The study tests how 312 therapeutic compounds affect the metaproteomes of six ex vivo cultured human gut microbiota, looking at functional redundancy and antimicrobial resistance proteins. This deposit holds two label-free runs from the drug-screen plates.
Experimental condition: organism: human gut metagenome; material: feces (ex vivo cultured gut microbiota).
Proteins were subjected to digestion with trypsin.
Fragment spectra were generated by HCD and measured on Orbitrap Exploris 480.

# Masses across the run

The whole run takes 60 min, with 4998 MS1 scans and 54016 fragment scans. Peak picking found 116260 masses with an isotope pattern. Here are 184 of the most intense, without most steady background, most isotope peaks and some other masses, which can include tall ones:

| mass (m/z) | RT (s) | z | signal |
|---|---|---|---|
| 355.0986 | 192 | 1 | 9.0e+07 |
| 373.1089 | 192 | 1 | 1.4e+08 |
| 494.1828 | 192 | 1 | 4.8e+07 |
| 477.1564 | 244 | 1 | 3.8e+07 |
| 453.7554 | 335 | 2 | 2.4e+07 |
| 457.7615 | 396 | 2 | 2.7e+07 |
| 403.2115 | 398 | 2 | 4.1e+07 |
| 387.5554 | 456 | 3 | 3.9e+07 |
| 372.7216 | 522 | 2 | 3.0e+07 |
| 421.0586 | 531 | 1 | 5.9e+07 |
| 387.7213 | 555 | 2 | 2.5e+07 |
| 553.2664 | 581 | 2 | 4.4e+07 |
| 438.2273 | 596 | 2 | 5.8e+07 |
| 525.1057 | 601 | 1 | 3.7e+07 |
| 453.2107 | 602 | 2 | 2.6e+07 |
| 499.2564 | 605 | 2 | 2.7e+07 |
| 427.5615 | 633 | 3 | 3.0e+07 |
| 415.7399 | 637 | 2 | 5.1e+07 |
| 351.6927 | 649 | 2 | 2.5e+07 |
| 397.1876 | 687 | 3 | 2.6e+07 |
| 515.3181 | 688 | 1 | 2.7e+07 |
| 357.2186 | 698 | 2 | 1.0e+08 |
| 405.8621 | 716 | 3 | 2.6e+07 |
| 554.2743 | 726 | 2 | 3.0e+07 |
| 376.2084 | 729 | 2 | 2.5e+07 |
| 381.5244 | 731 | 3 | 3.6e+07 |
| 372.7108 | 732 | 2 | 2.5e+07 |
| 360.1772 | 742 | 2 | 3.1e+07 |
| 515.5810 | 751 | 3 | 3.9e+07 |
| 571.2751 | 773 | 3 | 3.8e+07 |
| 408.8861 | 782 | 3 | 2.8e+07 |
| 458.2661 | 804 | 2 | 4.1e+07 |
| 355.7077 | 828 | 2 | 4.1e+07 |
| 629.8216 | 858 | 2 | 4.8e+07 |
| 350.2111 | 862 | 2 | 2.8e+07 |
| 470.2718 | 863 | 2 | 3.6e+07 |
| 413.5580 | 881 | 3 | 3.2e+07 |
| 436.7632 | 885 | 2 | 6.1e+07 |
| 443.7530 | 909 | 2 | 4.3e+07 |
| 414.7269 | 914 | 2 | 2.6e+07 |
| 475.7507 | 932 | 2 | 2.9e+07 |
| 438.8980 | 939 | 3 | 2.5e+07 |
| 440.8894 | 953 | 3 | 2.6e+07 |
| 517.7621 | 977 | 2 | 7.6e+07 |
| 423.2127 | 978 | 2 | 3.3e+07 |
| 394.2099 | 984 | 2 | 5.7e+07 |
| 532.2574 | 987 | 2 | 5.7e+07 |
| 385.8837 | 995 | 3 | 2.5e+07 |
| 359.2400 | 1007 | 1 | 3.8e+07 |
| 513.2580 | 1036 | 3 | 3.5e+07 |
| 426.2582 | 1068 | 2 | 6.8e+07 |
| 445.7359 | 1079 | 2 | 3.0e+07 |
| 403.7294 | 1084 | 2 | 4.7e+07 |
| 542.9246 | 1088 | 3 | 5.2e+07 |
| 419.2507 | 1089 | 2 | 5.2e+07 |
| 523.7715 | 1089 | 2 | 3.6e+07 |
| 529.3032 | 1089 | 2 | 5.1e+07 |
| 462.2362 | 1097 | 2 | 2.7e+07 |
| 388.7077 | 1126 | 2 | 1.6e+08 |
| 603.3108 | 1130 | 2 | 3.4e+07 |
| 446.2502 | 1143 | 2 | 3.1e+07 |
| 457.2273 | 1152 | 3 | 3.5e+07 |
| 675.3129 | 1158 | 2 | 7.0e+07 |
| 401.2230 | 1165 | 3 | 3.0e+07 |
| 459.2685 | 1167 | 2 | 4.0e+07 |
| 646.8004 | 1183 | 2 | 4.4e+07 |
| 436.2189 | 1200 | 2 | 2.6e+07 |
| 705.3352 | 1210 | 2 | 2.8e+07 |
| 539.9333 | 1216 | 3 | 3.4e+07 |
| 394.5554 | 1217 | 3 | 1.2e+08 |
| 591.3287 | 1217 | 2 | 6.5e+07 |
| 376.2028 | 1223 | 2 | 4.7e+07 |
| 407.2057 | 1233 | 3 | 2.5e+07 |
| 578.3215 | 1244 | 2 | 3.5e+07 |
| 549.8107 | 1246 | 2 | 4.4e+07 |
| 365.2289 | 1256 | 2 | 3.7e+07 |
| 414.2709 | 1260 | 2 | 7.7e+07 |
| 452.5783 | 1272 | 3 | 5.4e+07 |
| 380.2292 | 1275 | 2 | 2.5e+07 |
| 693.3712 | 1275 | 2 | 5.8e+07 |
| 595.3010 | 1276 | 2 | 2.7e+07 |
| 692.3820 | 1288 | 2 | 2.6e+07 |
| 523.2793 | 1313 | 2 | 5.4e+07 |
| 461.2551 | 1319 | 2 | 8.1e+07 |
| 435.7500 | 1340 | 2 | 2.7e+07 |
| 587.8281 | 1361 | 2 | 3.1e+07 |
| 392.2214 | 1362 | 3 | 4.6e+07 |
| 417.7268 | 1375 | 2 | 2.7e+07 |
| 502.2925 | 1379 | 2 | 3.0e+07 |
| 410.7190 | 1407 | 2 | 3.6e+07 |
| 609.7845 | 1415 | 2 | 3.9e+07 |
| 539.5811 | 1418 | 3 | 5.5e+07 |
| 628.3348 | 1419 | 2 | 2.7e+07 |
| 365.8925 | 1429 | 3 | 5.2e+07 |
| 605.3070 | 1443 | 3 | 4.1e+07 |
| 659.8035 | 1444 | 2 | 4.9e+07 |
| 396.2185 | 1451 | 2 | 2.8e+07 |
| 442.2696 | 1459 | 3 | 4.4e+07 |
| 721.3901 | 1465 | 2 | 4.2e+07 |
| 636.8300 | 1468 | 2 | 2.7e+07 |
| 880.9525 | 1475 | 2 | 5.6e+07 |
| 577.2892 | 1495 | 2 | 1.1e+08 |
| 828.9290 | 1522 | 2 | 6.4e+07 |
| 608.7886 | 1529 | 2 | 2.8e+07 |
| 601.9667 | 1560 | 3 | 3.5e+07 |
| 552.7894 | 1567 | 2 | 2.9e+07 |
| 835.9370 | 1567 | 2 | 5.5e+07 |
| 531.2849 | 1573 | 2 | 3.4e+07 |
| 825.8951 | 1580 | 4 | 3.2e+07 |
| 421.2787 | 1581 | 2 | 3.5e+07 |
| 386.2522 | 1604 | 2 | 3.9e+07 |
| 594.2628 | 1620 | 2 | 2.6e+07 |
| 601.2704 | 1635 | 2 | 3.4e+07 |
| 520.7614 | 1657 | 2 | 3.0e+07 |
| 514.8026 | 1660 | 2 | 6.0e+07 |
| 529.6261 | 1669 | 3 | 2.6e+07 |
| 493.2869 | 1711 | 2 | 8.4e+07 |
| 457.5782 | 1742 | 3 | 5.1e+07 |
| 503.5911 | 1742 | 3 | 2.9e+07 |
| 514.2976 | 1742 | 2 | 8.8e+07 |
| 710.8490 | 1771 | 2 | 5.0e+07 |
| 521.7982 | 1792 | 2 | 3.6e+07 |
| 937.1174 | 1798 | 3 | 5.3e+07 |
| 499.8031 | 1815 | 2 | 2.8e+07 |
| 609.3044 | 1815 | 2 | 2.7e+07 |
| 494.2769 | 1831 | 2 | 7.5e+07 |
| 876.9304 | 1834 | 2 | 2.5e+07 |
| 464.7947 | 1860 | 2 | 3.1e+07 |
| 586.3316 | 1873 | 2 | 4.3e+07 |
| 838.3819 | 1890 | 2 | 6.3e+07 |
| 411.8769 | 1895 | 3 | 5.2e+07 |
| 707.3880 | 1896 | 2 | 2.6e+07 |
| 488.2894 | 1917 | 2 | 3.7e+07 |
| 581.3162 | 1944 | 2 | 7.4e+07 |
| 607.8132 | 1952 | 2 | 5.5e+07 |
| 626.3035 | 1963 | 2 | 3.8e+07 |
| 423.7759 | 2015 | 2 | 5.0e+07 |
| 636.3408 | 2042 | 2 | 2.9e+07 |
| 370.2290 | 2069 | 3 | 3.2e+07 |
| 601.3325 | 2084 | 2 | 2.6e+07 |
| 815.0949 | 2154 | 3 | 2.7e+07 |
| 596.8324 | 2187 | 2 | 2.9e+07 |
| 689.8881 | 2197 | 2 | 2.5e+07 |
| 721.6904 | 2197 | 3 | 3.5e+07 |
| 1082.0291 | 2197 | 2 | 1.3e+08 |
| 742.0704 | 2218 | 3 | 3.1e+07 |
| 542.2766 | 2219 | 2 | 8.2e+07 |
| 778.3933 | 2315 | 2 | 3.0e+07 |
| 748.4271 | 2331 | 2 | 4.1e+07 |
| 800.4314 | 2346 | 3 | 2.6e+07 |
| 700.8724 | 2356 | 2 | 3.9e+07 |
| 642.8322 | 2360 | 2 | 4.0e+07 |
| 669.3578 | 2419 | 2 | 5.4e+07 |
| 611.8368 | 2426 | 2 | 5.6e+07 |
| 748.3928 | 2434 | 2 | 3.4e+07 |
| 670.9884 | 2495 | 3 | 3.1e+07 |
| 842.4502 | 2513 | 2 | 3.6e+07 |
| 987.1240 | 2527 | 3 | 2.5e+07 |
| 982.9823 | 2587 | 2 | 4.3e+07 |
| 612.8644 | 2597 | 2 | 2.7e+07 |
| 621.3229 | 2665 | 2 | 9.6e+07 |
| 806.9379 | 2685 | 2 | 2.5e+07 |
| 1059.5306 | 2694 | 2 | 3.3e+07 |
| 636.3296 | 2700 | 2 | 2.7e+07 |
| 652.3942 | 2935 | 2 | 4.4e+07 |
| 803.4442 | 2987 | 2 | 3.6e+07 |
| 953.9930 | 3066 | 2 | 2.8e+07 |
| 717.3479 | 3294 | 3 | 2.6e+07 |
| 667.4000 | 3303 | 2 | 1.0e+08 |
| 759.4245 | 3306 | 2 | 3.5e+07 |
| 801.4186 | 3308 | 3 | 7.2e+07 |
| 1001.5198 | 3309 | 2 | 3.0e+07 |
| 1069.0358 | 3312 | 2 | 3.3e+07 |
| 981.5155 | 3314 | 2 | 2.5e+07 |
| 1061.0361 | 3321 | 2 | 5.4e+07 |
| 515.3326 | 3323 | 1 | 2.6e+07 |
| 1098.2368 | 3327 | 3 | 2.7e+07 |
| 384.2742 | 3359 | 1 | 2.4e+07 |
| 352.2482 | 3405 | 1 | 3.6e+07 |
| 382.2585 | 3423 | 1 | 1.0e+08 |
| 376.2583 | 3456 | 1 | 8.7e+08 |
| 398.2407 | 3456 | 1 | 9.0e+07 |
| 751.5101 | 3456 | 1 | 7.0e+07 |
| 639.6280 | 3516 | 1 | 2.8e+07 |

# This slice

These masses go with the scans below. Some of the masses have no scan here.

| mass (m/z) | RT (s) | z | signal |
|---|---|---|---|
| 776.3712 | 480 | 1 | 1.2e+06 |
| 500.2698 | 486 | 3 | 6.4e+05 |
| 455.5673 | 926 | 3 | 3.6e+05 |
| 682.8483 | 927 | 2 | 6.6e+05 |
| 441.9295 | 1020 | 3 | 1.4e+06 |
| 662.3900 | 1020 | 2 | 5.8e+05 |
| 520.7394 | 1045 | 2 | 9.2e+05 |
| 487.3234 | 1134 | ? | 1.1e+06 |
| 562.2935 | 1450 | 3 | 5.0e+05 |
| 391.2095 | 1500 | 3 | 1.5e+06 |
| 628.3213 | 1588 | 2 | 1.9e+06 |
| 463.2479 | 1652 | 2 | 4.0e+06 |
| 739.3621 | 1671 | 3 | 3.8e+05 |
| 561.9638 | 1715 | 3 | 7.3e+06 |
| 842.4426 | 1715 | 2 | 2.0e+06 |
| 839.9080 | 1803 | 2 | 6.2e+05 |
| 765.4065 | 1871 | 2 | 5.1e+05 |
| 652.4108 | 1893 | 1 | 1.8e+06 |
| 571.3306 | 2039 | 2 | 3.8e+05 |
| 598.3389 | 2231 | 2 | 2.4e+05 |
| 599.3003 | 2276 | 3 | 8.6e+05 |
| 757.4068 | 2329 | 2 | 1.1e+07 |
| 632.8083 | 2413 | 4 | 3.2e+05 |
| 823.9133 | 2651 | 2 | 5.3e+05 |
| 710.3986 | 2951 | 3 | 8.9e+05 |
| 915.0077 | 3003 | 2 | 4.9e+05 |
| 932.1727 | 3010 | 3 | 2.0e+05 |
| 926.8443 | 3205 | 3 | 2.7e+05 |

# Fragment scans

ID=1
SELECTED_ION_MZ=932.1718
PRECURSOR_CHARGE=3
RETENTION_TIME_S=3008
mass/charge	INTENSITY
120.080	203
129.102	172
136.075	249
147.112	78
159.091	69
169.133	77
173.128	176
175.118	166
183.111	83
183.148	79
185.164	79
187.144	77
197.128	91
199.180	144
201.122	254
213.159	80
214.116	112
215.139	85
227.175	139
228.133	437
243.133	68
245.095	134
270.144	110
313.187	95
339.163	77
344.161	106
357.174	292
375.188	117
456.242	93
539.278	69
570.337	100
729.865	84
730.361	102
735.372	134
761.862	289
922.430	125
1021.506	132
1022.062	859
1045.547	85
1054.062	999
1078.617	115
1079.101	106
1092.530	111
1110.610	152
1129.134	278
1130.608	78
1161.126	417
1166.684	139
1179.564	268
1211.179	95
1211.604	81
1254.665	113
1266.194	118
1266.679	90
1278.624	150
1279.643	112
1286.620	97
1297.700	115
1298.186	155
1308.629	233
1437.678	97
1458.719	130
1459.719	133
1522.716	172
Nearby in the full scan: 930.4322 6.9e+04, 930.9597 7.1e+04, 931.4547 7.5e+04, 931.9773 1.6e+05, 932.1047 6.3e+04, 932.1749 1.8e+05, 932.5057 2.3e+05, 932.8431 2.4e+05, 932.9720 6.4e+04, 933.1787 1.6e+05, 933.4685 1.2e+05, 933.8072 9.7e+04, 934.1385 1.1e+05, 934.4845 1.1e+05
Putative peptide: VTSSVTLPSLVSTIRPGTEVTM(ox)TVFR (60%); or other (40%)
Peaks accounted for:
120.080: imm(F)
173.128: a2
175.118: y1
183.111: b2-H2O
201.122: b2
270.144: b3-H2O
357.174: b4-H2O
375.188: b4
456.242: b5-H2O
1022.062: y19-CH4SO^2
1045.547: y19-NH3^2
1054.062: y19^2
1110.610: y20^2
1129.134: y21-CH4SO^2
1161.126: y21^2
1297.700: y24^2

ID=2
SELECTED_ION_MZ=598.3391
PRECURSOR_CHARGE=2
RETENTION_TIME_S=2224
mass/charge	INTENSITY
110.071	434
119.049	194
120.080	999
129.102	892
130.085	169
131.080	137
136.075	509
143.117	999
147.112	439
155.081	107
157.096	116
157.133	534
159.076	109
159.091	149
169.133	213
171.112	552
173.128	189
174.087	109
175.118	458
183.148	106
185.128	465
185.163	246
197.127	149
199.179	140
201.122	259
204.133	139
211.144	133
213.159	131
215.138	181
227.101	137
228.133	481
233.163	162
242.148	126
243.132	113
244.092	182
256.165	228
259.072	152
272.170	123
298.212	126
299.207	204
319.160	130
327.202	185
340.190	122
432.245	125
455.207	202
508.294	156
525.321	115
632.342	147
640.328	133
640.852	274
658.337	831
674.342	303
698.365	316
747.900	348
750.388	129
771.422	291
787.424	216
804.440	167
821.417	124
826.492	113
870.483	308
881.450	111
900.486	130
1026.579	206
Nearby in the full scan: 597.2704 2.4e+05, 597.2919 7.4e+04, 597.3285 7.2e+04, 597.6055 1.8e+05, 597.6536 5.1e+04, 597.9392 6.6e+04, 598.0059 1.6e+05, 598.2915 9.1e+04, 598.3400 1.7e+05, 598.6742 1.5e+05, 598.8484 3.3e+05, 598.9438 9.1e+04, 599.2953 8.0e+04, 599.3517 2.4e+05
Putative peptide: unassigned

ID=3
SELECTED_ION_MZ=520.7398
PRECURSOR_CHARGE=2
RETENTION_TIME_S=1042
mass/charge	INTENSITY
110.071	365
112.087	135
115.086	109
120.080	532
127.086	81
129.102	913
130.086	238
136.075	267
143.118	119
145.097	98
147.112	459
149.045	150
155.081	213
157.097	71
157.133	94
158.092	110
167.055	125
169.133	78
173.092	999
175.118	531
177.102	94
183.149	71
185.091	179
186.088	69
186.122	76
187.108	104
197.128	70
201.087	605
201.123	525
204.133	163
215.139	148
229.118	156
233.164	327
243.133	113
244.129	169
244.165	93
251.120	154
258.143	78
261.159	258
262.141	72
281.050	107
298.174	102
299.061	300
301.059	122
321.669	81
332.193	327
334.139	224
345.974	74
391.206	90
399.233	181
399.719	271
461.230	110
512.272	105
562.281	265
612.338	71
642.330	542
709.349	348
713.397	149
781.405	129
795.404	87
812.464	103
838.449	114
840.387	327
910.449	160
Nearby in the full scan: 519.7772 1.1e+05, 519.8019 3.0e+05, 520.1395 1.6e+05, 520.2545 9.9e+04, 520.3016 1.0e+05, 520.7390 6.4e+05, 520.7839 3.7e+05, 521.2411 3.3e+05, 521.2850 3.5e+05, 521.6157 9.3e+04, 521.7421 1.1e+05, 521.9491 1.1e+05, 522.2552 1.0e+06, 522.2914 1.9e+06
Putative peptide: AEMFTEGQK (99%)
Peaks accounted for:
120.080: imm(F)
129.102: y1-H2O
130.086: y1-NH3
147.112: y1
173.092: a2
201.087: b2
258.143: y2-NH3
332.193: y3
461.230: y4
562.281: y5
709.349: y6
840.387: y7

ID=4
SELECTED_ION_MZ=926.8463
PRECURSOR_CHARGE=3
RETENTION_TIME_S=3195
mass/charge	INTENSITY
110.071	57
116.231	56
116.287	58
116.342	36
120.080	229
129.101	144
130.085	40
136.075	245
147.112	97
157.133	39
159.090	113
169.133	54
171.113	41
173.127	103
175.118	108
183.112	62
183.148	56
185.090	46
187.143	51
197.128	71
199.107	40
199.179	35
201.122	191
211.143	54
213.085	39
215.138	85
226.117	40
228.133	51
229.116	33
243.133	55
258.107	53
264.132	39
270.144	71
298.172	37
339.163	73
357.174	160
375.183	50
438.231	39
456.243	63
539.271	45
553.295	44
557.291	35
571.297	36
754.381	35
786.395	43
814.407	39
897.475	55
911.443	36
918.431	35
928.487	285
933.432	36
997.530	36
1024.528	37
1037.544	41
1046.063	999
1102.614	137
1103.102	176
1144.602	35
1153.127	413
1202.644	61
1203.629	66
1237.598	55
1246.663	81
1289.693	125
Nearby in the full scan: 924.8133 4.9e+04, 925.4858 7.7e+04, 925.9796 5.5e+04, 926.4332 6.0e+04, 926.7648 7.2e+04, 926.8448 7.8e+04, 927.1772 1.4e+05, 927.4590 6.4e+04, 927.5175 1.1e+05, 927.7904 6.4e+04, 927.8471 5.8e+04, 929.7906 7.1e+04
Putative peptide: VTSSVTLPSLVSTIRPGTEVTMTVFR (90%)
Peaks accounted for:
120.080: imm(F)
173.127: a2
175.118: y1
183.112: b2-H2O
183.148: LP-CO internal
185.090: PS internal
187.143: TL-CO internal
197.128: TL-H2O internal
201.122: b2
211.143: LP internal
215.138: TL internal
229.116: EV internal
270.144: b3-H2O
298.172: LPS internal
357.174: b4-H2O
375.183: b4
456.243: b5-H2O
557.291: b6-H2O
754.381: y6
897.475: y16^2
997.530: y18^2
1037.544: y19-NH3^2
1046.063: y19^2
1102.614: y20^2
1144.602: y21-NH3^2
1153.127: y21^2
1202.644: y22^2
1237.598: y11
1289.693: y24^2

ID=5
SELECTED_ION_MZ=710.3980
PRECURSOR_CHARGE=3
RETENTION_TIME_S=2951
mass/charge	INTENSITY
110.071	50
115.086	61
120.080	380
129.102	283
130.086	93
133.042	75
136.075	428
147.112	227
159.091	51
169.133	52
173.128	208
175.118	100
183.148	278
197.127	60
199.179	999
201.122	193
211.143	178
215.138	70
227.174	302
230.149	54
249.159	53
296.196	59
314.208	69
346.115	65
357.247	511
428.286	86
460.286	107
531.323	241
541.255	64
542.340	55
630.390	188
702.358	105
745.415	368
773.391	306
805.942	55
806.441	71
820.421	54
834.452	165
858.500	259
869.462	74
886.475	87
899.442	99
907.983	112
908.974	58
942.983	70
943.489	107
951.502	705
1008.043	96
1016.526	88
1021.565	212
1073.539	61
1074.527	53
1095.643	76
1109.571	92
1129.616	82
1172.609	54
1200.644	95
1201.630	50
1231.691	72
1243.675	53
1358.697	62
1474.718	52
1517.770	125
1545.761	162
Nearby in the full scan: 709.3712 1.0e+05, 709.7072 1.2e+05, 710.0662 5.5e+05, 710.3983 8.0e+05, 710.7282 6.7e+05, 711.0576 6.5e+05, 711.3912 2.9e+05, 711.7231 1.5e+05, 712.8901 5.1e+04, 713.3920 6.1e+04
Putative peptide: unidentified

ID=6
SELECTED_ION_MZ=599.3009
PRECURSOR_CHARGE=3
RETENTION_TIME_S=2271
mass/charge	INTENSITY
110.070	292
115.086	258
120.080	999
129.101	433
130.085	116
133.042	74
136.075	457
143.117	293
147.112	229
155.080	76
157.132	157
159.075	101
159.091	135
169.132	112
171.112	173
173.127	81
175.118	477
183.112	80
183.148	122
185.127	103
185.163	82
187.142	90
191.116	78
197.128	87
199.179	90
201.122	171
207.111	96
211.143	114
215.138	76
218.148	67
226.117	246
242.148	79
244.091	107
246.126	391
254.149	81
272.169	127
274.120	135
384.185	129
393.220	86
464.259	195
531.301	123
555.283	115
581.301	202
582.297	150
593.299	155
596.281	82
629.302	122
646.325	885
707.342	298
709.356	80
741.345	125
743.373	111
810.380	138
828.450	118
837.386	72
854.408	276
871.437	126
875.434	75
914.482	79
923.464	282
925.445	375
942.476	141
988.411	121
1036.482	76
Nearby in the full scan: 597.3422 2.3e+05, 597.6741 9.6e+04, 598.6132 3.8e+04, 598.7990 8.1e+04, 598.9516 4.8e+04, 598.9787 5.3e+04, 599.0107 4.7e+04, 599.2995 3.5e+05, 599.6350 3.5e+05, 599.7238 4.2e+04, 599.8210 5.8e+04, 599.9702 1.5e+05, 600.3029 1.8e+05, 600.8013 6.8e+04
Putative peptide: RFLNDPQAFNEAFAR (99%)
Peaks accounted for:
120.080: imm(F)
175.118: y1
393.220: y3
464.259: y4
531.301: b4
593.299: y5
629.302: b5-NH3
646.325: b5
707.342: y6
743.373: b6
837.386: y7-NH3
854.408: y7
871.437: b7
914.482: a8
925.445: y8
942.476: b8
1036.482: y9-NH3

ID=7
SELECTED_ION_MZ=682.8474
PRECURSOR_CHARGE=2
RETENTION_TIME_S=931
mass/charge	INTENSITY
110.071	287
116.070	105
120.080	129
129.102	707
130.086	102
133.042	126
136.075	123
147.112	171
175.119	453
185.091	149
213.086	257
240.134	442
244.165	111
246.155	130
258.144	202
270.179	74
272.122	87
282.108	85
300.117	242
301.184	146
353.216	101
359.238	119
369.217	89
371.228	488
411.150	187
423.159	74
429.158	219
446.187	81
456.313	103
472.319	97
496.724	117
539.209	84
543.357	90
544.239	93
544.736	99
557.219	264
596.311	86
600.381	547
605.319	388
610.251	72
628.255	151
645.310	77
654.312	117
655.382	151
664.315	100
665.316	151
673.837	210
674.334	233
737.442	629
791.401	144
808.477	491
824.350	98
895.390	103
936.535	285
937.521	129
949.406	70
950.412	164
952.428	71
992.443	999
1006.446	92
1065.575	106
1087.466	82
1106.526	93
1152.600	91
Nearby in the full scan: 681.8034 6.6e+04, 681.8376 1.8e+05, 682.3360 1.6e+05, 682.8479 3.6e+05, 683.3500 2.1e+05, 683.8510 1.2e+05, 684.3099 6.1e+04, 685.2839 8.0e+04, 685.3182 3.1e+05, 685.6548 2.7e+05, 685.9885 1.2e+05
Putative peptide: EKIPAC(cam)VSSSER as its M+2 isotope (90%)
Peaks accounted for:
133.042: imm(C(cam))
175.119: y1
240.134: b2-H2O
258.144: b2
353.216: b3-H2O
371.228: b3
496.724: y9^2
664.315: y6
665.316: y6 iso1
824.350: y7
895.390: y8
992.443: y9

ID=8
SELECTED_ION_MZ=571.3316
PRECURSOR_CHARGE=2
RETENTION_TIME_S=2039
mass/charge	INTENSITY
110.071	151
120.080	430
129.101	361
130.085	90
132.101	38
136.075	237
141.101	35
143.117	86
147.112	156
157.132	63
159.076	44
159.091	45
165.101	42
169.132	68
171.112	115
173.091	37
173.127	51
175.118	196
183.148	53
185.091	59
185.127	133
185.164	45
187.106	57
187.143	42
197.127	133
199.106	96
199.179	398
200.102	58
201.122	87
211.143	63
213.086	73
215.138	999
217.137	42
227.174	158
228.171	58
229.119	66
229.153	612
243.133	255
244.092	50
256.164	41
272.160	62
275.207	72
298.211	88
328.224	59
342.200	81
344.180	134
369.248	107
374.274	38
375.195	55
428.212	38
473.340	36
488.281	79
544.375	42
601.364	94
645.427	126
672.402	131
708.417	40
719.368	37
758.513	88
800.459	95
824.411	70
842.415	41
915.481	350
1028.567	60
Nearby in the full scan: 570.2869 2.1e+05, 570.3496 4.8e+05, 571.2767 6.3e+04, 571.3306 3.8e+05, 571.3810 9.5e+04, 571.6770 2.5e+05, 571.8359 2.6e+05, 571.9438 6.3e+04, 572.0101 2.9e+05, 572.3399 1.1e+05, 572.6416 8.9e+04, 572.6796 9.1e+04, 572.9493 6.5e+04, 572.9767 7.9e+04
Putative peptide: LLDQALLAER (99%)
Peaks accounted for:
175.118: y1
199.179: a2
227.174: b2
298.211: ALL internal
342.200: b3
369.248: ALLA internal
375.195: y3
428.212: LDQA internal
488.281: y4
601.364: y5
672.402: y6
800.459: y7
915.481: y8
1028.567: y9

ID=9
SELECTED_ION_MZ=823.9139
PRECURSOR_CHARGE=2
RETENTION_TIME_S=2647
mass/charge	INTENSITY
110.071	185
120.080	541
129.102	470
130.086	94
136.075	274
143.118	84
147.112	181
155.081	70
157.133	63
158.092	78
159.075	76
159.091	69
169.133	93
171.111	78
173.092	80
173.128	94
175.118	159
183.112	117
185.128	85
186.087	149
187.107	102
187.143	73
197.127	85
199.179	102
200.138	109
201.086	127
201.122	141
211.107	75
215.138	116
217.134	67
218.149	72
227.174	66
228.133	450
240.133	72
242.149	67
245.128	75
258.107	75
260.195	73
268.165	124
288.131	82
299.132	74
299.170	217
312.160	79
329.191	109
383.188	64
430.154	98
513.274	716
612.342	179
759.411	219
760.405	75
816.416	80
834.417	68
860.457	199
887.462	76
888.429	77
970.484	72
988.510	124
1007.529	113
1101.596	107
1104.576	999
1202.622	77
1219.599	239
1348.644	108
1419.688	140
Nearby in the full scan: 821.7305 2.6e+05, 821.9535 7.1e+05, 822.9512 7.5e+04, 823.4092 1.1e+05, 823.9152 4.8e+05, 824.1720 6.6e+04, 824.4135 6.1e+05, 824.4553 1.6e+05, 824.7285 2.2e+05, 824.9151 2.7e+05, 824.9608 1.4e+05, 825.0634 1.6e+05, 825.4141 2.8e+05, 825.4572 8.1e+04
Putative peptide: INAEDPFTFVPSPGR (99%)
Peaks accounted for:
120.080: imm(F)
155.081: PG internal
158.092: y1-NH3
169.133: VP-CO internal
173.092: AE-CO internal
175.118: y1
186.087: NA internal
197.127: VP internal
200.138: a2
201.086: AE internal
211.107: b2-NH3
217.134: PF-CO internal
228.133: b2
245.128: PF internal
299.170: b3
329.191: y3
430.154: NAED internal
513.274: y5
612.342: y6
759.411: y7
860.457: y8
1007.529: y9
1104.576: y10
1219.599: y11
1348.644: y12
1419.688: y13

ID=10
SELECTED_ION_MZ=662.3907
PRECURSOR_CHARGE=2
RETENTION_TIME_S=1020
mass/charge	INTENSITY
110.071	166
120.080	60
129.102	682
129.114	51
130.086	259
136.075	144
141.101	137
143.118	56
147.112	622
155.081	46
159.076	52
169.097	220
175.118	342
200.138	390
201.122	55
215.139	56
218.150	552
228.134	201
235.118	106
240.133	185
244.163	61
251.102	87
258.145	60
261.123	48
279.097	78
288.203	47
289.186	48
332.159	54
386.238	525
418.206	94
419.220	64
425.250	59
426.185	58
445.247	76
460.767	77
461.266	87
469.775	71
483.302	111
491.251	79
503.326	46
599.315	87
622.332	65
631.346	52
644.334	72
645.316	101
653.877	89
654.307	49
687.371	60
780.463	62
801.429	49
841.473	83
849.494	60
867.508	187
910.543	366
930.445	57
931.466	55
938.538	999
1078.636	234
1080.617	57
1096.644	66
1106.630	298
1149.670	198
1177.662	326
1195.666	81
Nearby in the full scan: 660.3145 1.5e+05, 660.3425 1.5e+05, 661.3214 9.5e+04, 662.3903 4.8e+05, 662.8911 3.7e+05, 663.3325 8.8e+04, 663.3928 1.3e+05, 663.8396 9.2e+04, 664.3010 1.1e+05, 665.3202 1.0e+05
Putative peptide: NIVRPISSAPAAK (99%)
Peaks accounted for:
129.102: y1-H2O
129.114: imm(R)
130.086: y1-NH3
141.101: AP-CO internal
147.112: y1
159.076: SA internal
169.097: AP internal
200.138: a2
201.122: y2-NH3
218.150: y2
228.134: b2
240.133: APA internal
289.186: y3
386.238: y4
425.250: b8-H2O^2
460.767: b9-H2O^2
461.266: b9-NH3^2
469.775: b9^2
483.302: b4
631.346: y7
653.877: p-NH3^2
780.463: b7
841.473: y9
849.494: b8-H2O
867.508: b8
910.543: a9
938.538: b9
1078.636: y11-H2O
1096.644: y11
1106.630: b11
1149.670: a12
1177.662: b12

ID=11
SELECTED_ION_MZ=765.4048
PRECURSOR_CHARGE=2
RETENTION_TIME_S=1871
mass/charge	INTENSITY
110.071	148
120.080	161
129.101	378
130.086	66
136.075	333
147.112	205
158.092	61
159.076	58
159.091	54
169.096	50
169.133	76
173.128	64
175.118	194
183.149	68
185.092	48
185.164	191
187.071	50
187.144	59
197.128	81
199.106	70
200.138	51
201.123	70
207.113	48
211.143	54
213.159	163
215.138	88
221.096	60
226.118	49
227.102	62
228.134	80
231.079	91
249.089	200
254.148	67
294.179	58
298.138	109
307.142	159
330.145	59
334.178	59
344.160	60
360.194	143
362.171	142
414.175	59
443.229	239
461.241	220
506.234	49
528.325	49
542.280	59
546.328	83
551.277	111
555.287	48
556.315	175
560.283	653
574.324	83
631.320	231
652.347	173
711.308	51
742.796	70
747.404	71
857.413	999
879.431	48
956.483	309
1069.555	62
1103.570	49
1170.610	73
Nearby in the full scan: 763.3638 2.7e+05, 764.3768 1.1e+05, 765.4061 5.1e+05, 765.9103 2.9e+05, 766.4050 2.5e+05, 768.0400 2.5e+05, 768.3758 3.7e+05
Putative peptide: LVM(ox)TLVPEAPGVC(cam)K (99%)
Peaks accounted for:
129.101: y1-H2O
130.086: y1-NH3
147.112: y1
169.096: AP internal
169.133: VP-CO internal
185.164: a2
187.144: TL-CO internal
197.128: VP internal
199.106: PE-CO internal
213.159: b2
215.138: TL internal
221.096: M(ox)T-CO internal
226.118: APG internal
227.102: PE internal
231.079: M(ox)T-H2O internal
249.089: M(ox)T internal
254.148: PGV internal
298.138: PEA internal
307.142: y2
344.160: M(ox)TL-H2O internal
360.194: b3
362.171: M(ox)TL internal
414.175: PGVC(cam) internal
443.229: b4-H2O
461.241: b4
546.328: a5
551.277: PEAPGV internal
556.315: b5-H2O
560.283: y5
574.324: b5
631.320: y6
857.413: y8
956.483: y9
1170.610: y11

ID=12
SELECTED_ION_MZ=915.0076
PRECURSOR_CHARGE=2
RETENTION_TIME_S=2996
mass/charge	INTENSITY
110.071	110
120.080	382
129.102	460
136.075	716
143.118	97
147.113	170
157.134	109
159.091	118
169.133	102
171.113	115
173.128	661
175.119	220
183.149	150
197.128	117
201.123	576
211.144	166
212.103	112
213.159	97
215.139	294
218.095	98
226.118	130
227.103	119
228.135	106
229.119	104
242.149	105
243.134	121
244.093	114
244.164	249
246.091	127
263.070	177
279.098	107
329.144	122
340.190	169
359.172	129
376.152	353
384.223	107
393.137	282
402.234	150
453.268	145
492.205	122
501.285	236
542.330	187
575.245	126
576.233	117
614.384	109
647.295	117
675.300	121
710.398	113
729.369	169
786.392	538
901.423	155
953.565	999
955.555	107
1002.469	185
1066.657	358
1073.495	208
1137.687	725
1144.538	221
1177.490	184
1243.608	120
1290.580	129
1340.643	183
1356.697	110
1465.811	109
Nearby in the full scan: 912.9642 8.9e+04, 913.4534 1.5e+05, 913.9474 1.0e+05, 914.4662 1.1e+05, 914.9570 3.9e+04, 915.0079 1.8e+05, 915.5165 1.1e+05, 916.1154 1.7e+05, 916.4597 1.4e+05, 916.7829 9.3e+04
Putative peptide: TVYDNVALPLELVGTPK (99%)
Peaks accounted for:
129.102: y1-H2O
136.075: imm(Y)
147.113: y1
173.128: a2
201.123: b2
244.164: y2
329.144: DNV internal
384.223: y4-H2O
393.137: YDN internal
402.234: y4
453.268: LPLE internal
492.205: VYDN internal
575.245: b5-H2O
576.233: b5-NH3
614.384: y6
675.300: b6-NH3
953.565: y9
1066.657: y10
1137.687: y11
1465.811: y14

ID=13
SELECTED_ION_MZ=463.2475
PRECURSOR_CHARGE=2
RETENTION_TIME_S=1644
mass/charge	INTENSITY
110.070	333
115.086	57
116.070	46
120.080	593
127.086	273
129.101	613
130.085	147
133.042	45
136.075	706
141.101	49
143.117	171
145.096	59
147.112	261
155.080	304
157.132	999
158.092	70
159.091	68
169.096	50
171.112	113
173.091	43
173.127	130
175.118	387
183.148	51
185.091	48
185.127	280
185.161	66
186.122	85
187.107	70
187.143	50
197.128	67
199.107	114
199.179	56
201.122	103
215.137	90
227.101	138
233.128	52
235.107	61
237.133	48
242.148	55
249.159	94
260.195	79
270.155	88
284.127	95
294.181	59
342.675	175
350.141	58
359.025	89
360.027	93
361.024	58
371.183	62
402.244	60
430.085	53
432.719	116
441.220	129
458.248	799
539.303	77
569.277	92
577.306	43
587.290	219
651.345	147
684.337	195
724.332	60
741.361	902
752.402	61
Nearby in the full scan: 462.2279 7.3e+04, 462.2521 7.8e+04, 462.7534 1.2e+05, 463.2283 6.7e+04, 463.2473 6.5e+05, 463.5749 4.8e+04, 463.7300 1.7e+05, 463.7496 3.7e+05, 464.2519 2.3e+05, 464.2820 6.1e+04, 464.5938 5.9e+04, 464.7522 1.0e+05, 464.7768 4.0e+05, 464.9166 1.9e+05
Putative peptide: ALGPEPWR (85%); or AIGPEPWR (15%)
Peaks accounted for under the best match:
127.086: GP-CO internal
143.117: LG-CO internal
155.080: GP internal
157.132: a2
158.092: y1-NH3
159.091: imm(W)
171.112: LG internal
175.118: y1
185.127: b2
199.107: PE-CO internal
227.101: PE internal
242.148: b3
342.675: y5^2
371.183: y6^2
441.220: y3-NH3
458.248: y3
569.277: y4-H2O
587.290: y4
684.337: y5
724.332: y6-NH3
741.361: y6

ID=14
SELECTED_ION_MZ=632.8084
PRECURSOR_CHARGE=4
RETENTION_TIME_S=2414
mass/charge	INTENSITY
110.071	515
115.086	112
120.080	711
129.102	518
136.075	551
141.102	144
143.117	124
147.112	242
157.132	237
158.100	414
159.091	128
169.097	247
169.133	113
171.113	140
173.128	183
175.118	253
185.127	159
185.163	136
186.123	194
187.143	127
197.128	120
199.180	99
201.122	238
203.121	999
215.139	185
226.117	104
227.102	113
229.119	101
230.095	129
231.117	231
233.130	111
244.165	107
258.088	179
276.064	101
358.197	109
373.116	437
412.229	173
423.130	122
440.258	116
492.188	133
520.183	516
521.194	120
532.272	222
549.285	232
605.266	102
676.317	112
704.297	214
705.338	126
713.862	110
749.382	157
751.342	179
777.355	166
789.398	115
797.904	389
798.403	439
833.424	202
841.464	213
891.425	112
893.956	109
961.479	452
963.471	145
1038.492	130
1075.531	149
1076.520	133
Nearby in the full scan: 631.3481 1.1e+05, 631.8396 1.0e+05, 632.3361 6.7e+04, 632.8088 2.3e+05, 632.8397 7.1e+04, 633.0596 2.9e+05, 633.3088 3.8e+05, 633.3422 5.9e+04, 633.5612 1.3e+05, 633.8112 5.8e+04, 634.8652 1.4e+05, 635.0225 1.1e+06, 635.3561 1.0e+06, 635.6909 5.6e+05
Putative peptide: MVPC(cam)DFIAPAITHNPLSDHHQK (99%)
Peaks accounted for:
110.071: imm(H)
120.080: imm(F)
129.102: y1-H2O
147.112: y1
203.121: a2
231.117: b2
373.116: PC(cam)D internal
412.229: y3
423.130: C(cam)DF internal
520.183: PC(cam)DF internal
532.272: y14^3
549.285: y4
705.338: y12-NH3^2
713.862: y12^2
749.382: y13^2
751.342: y6
789.398: y14-NH3^2
797.904: y14^2
798.403: y14^2 iso1
833.424: y15^2
961.479: y8
1075.531: y9

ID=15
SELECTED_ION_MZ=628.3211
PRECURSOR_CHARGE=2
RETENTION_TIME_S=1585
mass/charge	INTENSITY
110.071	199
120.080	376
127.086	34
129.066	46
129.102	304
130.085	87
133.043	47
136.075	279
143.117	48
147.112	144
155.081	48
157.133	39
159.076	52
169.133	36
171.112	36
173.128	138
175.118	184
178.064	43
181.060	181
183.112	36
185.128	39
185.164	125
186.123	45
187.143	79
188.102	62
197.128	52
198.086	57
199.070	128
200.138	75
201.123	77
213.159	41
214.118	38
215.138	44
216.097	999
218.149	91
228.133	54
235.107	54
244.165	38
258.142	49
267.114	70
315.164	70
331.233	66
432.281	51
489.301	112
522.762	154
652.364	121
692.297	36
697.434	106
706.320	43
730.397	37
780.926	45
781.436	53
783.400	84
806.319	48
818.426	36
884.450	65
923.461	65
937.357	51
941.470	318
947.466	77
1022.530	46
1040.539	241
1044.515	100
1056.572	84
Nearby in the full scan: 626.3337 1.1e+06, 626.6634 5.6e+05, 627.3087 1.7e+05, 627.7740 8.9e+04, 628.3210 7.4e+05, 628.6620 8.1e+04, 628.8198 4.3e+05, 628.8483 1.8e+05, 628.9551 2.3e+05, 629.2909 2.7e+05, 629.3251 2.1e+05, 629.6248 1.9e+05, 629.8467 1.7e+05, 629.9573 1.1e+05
Putative peptide: SQVGTM(ox)FGTLAK (99%)
Peaks accounted for:
120.080: imm(F)
129.102: y1-H2O
130.085: y1-NH3
147.112: y1
157.133: LA-CO internal
159.076: GT internal
185.128: LA internal
187.143: TL-CO internal
188.102: a2
197.128: TL-H2O internal
198.086: b2-H2O
199.070: b2-NH3
200.138: y2-H2O
201.123: y2-NH3
215.138: TL internal
216.097: b2
218.149: y2
228.133: QV internal
258.142: VGT internal
315.164: b3
331.233: y3
432.281: y4
489.301: y5
783.400: y7
884.450: y8
923.461: y9-H2O
941.470: y9
1022.530: y10-H2O
1040.539: y10

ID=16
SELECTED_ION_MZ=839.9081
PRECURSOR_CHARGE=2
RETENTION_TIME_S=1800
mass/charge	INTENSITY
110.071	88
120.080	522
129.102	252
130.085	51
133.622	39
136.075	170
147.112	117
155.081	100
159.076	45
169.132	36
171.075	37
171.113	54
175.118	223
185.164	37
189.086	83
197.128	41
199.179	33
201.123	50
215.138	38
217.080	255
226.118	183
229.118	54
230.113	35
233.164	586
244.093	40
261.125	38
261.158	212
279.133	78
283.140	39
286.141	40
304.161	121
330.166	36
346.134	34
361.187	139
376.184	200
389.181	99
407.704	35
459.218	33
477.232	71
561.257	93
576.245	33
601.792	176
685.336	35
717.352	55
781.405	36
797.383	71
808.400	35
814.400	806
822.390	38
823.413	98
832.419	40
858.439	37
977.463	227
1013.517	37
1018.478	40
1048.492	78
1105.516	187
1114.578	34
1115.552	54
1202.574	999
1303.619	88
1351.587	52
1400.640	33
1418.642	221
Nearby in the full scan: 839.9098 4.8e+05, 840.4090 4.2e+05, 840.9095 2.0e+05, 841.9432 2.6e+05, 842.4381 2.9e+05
Putative peptide: FIDTPGAYPGVGAEER (99%)
Peaks accounted for:
120.080: imm(F)
136.075: imm(Y)
155.081: PG internal
175.118: y1
189.086: DT-CO internal
201.123: ID-CO internal
217.080: DT internal
226.118: PGA internal
229.118: ID internal
233.164: a2
261.158: b2
304.161: y2
330.166: IDT internal
376.184: b3
389.181: PGAY internal
407.704: y8^2
459.218: b4-H2O
477.232: b4
561.257: y5
601.792: y12^2
717.352: y7
814.400: y8
977.463: y9
1048.492: y10
1105.516: y11
1202.574: y12
1303.619: y13
1400.640: y14-H2O
1418.642: y14

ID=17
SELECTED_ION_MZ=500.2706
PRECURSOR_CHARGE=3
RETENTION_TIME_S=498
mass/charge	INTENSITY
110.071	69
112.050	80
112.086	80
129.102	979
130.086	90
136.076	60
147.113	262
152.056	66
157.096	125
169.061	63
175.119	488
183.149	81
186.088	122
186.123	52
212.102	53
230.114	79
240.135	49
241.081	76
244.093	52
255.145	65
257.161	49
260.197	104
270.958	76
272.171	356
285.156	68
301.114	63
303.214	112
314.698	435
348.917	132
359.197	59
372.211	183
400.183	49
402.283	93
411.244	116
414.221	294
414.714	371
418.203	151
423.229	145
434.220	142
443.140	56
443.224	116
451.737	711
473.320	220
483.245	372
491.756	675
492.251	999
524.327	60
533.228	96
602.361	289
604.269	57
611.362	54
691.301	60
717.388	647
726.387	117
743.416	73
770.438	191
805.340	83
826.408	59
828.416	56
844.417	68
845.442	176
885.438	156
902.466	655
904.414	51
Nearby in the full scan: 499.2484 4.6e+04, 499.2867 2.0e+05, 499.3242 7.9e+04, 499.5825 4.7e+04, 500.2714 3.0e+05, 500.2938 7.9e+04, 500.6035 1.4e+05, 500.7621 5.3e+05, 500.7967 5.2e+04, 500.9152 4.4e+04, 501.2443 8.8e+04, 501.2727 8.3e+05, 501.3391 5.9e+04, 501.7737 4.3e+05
Putative peptide: AKGKPIVNSADAGDR (90%)
Peaks accounted for:
112.086: imm(R-NH3)
175.119: y1
240.135: b3-NH3
257.161: b3
418.203: y4
533.228: y5
604.269: y6
691.301: y7
805.340: y8
904.414: y9

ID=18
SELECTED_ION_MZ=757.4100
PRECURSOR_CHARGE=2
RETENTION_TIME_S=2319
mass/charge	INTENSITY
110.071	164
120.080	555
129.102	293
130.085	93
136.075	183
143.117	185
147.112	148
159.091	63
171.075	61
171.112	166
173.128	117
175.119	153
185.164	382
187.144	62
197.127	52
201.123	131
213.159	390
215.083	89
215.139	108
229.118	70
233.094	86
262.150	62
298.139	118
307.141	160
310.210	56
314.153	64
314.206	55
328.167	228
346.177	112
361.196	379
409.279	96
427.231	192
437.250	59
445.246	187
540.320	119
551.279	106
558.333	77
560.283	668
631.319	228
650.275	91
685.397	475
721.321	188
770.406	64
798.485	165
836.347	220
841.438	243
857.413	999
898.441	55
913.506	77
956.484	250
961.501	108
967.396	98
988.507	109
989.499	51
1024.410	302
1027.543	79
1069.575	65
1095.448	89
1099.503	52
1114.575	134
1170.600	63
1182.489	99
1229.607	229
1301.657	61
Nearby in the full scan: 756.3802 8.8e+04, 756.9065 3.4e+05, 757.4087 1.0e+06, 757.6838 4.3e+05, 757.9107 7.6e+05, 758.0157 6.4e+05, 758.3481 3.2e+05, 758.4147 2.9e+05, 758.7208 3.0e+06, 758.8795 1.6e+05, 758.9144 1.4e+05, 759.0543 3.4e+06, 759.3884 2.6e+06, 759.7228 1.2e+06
Relative to scan 11, the neutral mass is about 15.99 Da lighter. Shared peaks include scan 11's b2, y1, y2, y5, y6, y8, y9 and y11. Shifted by that mass: scan 11's b4 to 445.246, b5 to 558.333.
Putative peptide: LVMTLVPEAPGVC(cam)K (99%)
Peaks accounted for:
129.102: y1-H2O
130.085: y1-NH3
147.112: y1
185.164: a2
213.159: b2
298.139: PEA internal
307.141: y2
310.210: LVP internal
314.206: TLV internal
328.167: MTL-H2O internal
346.177: MTL internal
427.231: b4-H2O
445.246: b4
540.320: b5-H2O
551.279: PEAPGV internal
558.333: b5
560.283: y5
631.319: y6
857.413: y8
956.484: y9
1069.575: y10
1170.600: y11
1301.657: y12
Probably mixed in: KAELGVDGAFTSAGMDASSDWR [z=3] - y1 175.119, y2 361.196, y6 721.321, y7 836.347, b9 841.438, b10 988.507, y9 1024.410, y10 1095.448

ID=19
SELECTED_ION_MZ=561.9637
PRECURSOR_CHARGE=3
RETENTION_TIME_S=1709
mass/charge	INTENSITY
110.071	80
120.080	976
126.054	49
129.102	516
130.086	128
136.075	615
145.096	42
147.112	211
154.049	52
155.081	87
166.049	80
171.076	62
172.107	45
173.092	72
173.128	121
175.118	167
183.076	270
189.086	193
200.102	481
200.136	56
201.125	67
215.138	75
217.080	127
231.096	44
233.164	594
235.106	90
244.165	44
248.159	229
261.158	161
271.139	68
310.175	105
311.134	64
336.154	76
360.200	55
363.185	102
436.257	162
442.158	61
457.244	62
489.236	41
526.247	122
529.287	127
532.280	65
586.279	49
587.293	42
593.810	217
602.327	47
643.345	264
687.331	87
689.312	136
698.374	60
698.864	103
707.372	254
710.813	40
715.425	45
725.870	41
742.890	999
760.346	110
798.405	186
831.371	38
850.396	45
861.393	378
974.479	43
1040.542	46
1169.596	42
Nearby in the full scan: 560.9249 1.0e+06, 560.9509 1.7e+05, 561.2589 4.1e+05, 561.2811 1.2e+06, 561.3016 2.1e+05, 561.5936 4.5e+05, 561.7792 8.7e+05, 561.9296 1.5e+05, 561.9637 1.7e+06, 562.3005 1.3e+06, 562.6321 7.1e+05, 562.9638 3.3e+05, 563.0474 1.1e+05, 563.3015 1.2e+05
Putative peptide: AQAQVEADRIIENAR (99%)
Peaks accounted for:
172.107: a2
175.118: y1
183.076: b2-NH3
200.102: b2
271.139: b3
360.200: y3
436.257: y7^2
489.236: y4
529.287: y9^2
593.810: y10^2
602.327: y5
643.345: y11^2
698.374: y6-NH3
698.864: y12-NH3^2
707.372: y12^2
742.890: y13^2
798.405: y14-NH3^2
1040.542: y9-NH3
1169.596: y10-NH3

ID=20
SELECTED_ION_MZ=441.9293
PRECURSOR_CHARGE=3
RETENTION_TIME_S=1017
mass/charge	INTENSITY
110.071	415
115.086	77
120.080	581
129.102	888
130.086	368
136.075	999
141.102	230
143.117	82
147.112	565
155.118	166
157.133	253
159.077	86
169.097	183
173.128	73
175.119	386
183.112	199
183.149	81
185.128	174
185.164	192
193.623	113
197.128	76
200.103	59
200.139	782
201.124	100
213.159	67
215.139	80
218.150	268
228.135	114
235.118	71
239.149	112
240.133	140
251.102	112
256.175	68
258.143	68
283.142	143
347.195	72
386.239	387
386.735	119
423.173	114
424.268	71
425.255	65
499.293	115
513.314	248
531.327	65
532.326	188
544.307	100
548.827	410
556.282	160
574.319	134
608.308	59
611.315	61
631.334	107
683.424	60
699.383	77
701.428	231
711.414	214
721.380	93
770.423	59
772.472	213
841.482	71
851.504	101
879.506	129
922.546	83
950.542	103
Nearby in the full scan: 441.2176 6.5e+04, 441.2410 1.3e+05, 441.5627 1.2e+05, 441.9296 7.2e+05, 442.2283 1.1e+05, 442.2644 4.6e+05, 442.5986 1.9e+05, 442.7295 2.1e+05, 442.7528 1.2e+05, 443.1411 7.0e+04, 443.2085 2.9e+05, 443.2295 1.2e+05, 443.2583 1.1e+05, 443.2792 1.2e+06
Same neutral mass as scan 10, in a different charge state and at about the same time. Recurring here: that scan's b2, y1, y2, y4, y7 and y9.
Putative peptide: NIVRPISSAPAAK (99%)
Peaks accounted for:
129.102: y1-H2O
130.086: y1-NH3
147.112: y1
193.623: y4^2
200.139: a2
201.124: y2-NH3
218.150: y2
228.135: b2
240.133: APA internal
386.239: y4
425.255: b8-H2O^2
499.293: y10^2
544.307: y6
548.827: y11^2
631.334: y7
841.482: y9

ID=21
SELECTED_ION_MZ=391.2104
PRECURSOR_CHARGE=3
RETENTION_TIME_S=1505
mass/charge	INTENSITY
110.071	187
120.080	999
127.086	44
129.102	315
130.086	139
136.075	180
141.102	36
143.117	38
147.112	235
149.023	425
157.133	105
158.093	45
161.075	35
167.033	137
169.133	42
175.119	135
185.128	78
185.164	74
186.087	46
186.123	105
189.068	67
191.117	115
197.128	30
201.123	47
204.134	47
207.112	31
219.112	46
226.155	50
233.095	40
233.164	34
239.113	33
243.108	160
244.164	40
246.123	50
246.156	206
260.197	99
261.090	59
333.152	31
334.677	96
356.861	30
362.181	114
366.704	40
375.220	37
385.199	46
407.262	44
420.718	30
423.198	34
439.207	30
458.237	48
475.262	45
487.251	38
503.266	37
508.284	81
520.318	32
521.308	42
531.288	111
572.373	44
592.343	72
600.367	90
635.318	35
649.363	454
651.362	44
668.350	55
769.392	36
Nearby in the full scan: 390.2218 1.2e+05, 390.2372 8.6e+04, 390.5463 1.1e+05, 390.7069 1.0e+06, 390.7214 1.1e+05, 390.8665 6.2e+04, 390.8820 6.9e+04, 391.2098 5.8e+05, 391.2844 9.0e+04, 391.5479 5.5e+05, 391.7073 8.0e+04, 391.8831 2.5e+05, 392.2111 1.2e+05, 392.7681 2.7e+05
Putative peptide: FALATHGIDAR (99%)
Peaks accounted for:
110.071: imm(H)
120.080: imm(F)
158.093: y1-NH3
175.119: y1
191.117: a2
219.112: b2
246.156: y2
334.677: y6^2
385.199: y7^2
420.718: y8^2
423.198: HGID internal
531.288: y5
668.350: y6
769.392: y7
Probably mixed in: MGANFLK [z=2] - y1 147.112, b2 189.068, y2 260.197, y3 407.262, y4 521.308, y5 592.343, y6 649.363

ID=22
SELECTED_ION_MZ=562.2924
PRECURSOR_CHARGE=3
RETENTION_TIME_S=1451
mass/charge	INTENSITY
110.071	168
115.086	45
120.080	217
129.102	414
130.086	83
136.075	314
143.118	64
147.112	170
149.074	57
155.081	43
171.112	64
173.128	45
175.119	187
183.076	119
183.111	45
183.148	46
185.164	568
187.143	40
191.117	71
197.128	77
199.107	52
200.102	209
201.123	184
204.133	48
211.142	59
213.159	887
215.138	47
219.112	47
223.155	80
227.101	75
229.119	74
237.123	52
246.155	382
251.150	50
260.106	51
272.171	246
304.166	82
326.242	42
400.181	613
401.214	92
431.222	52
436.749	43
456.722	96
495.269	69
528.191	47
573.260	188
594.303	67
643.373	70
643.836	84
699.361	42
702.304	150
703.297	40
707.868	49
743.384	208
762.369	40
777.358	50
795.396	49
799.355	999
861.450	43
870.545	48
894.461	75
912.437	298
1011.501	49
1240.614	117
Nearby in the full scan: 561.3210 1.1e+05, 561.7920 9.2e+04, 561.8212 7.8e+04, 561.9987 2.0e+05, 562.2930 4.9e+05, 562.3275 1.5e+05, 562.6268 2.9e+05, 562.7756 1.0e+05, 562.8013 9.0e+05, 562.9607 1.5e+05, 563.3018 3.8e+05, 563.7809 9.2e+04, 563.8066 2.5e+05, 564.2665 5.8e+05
Against scan 19, the neutral mass is about 0.99 Da heavier. Recurring here: scan 19's b2 and y1. Shifted by that mass, divided by the ion's charge: scan 19's y7^2 to 436.749, y10^2 to 594.303, y11^2 to 643.836, y12^2 to 707.868, y13^2 to 743.384.
Putative peptide: AQAQVEADRIIEN(deam)AR (98%)
Peaks accounted for:
175.119: y1
183.076: b2-NH3
200.102: b2
246.155: y2
436.749: y7^2
594.303: y10^2
643.836: y11^2
699.361: y6-NH3
707.868: y12^2
743.384: y13^2

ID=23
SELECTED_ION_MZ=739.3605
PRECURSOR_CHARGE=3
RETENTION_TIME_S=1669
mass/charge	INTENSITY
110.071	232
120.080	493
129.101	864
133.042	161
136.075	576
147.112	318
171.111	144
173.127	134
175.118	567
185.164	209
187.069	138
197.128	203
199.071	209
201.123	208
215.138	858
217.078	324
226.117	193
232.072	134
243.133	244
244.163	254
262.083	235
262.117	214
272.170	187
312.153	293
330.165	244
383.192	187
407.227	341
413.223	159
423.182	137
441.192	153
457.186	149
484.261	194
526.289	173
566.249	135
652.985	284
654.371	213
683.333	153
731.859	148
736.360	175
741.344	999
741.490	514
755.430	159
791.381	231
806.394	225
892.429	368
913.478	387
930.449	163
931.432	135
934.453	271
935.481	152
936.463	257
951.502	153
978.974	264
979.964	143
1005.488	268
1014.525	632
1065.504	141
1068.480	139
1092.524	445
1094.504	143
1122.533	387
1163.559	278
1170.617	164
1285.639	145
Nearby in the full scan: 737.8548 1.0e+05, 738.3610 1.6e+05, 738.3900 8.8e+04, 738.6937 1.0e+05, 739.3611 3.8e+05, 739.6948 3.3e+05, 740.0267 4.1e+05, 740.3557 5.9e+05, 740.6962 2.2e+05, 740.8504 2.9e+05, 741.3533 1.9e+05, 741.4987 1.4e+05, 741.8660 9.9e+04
Putative peptide: no confident match

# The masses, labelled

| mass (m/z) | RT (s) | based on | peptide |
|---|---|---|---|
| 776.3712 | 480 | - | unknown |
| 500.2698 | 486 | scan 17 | AKGKPIVNSADAGDR |
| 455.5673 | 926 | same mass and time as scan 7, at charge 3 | EKIPAC(cam)VSSSER as its M+2 isotope |
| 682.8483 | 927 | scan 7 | EKIPAC(cam)VSSSER as its M+2 isotope |
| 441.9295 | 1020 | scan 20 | NIVRPISSAPAAK |
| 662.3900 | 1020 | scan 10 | NIVRPISSAPAAK |
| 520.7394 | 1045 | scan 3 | AEMFTEGQK |
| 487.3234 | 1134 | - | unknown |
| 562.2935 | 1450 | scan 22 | AQAQVEADRIIEN(deam)AR |
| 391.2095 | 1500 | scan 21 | FALATHGIDAR |
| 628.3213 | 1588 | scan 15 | SQVGTM(ox)FGTLAK |
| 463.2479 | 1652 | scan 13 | ALGPEPWR |
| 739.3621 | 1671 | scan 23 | unknown |
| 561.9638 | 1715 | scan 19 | AQAQVEADRIIENAR |
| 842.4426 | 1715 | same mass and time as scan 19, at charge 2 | AQAQVEADRIIENAR |
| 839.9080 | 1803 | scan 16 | FIDTPGAYPGVGAEER |
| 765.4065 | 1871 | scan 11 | LVM(ox)TLVPEAPGVC(cam)K |
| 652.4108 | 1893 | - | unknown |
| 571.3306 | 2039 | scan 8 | LLDQALLAER |
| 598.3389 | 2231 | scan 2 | unknown |
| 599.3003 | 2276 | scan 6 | RFLNDPQAFNEAFAR |
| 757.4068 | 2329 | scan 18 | LVMTLVPEAPGVC(cam)K |
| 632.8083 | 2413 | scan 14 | MVPC(cam)DFIAPAITHNPLSDHHQK |
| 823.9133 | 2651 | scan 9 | INAEDPFTFVPSPGR |
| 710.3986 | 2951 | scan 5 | unknown |
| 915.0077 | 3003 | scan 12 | TVYDNVALPLELVGTPK |
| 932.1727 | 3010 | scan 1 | VTSSVTLPSLVSTIRPGTEVTM(ox)TVFR (uncertain) |
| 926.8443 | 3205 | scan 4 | VTSSVTLPSLVSTIRPGTEVTMTVFR |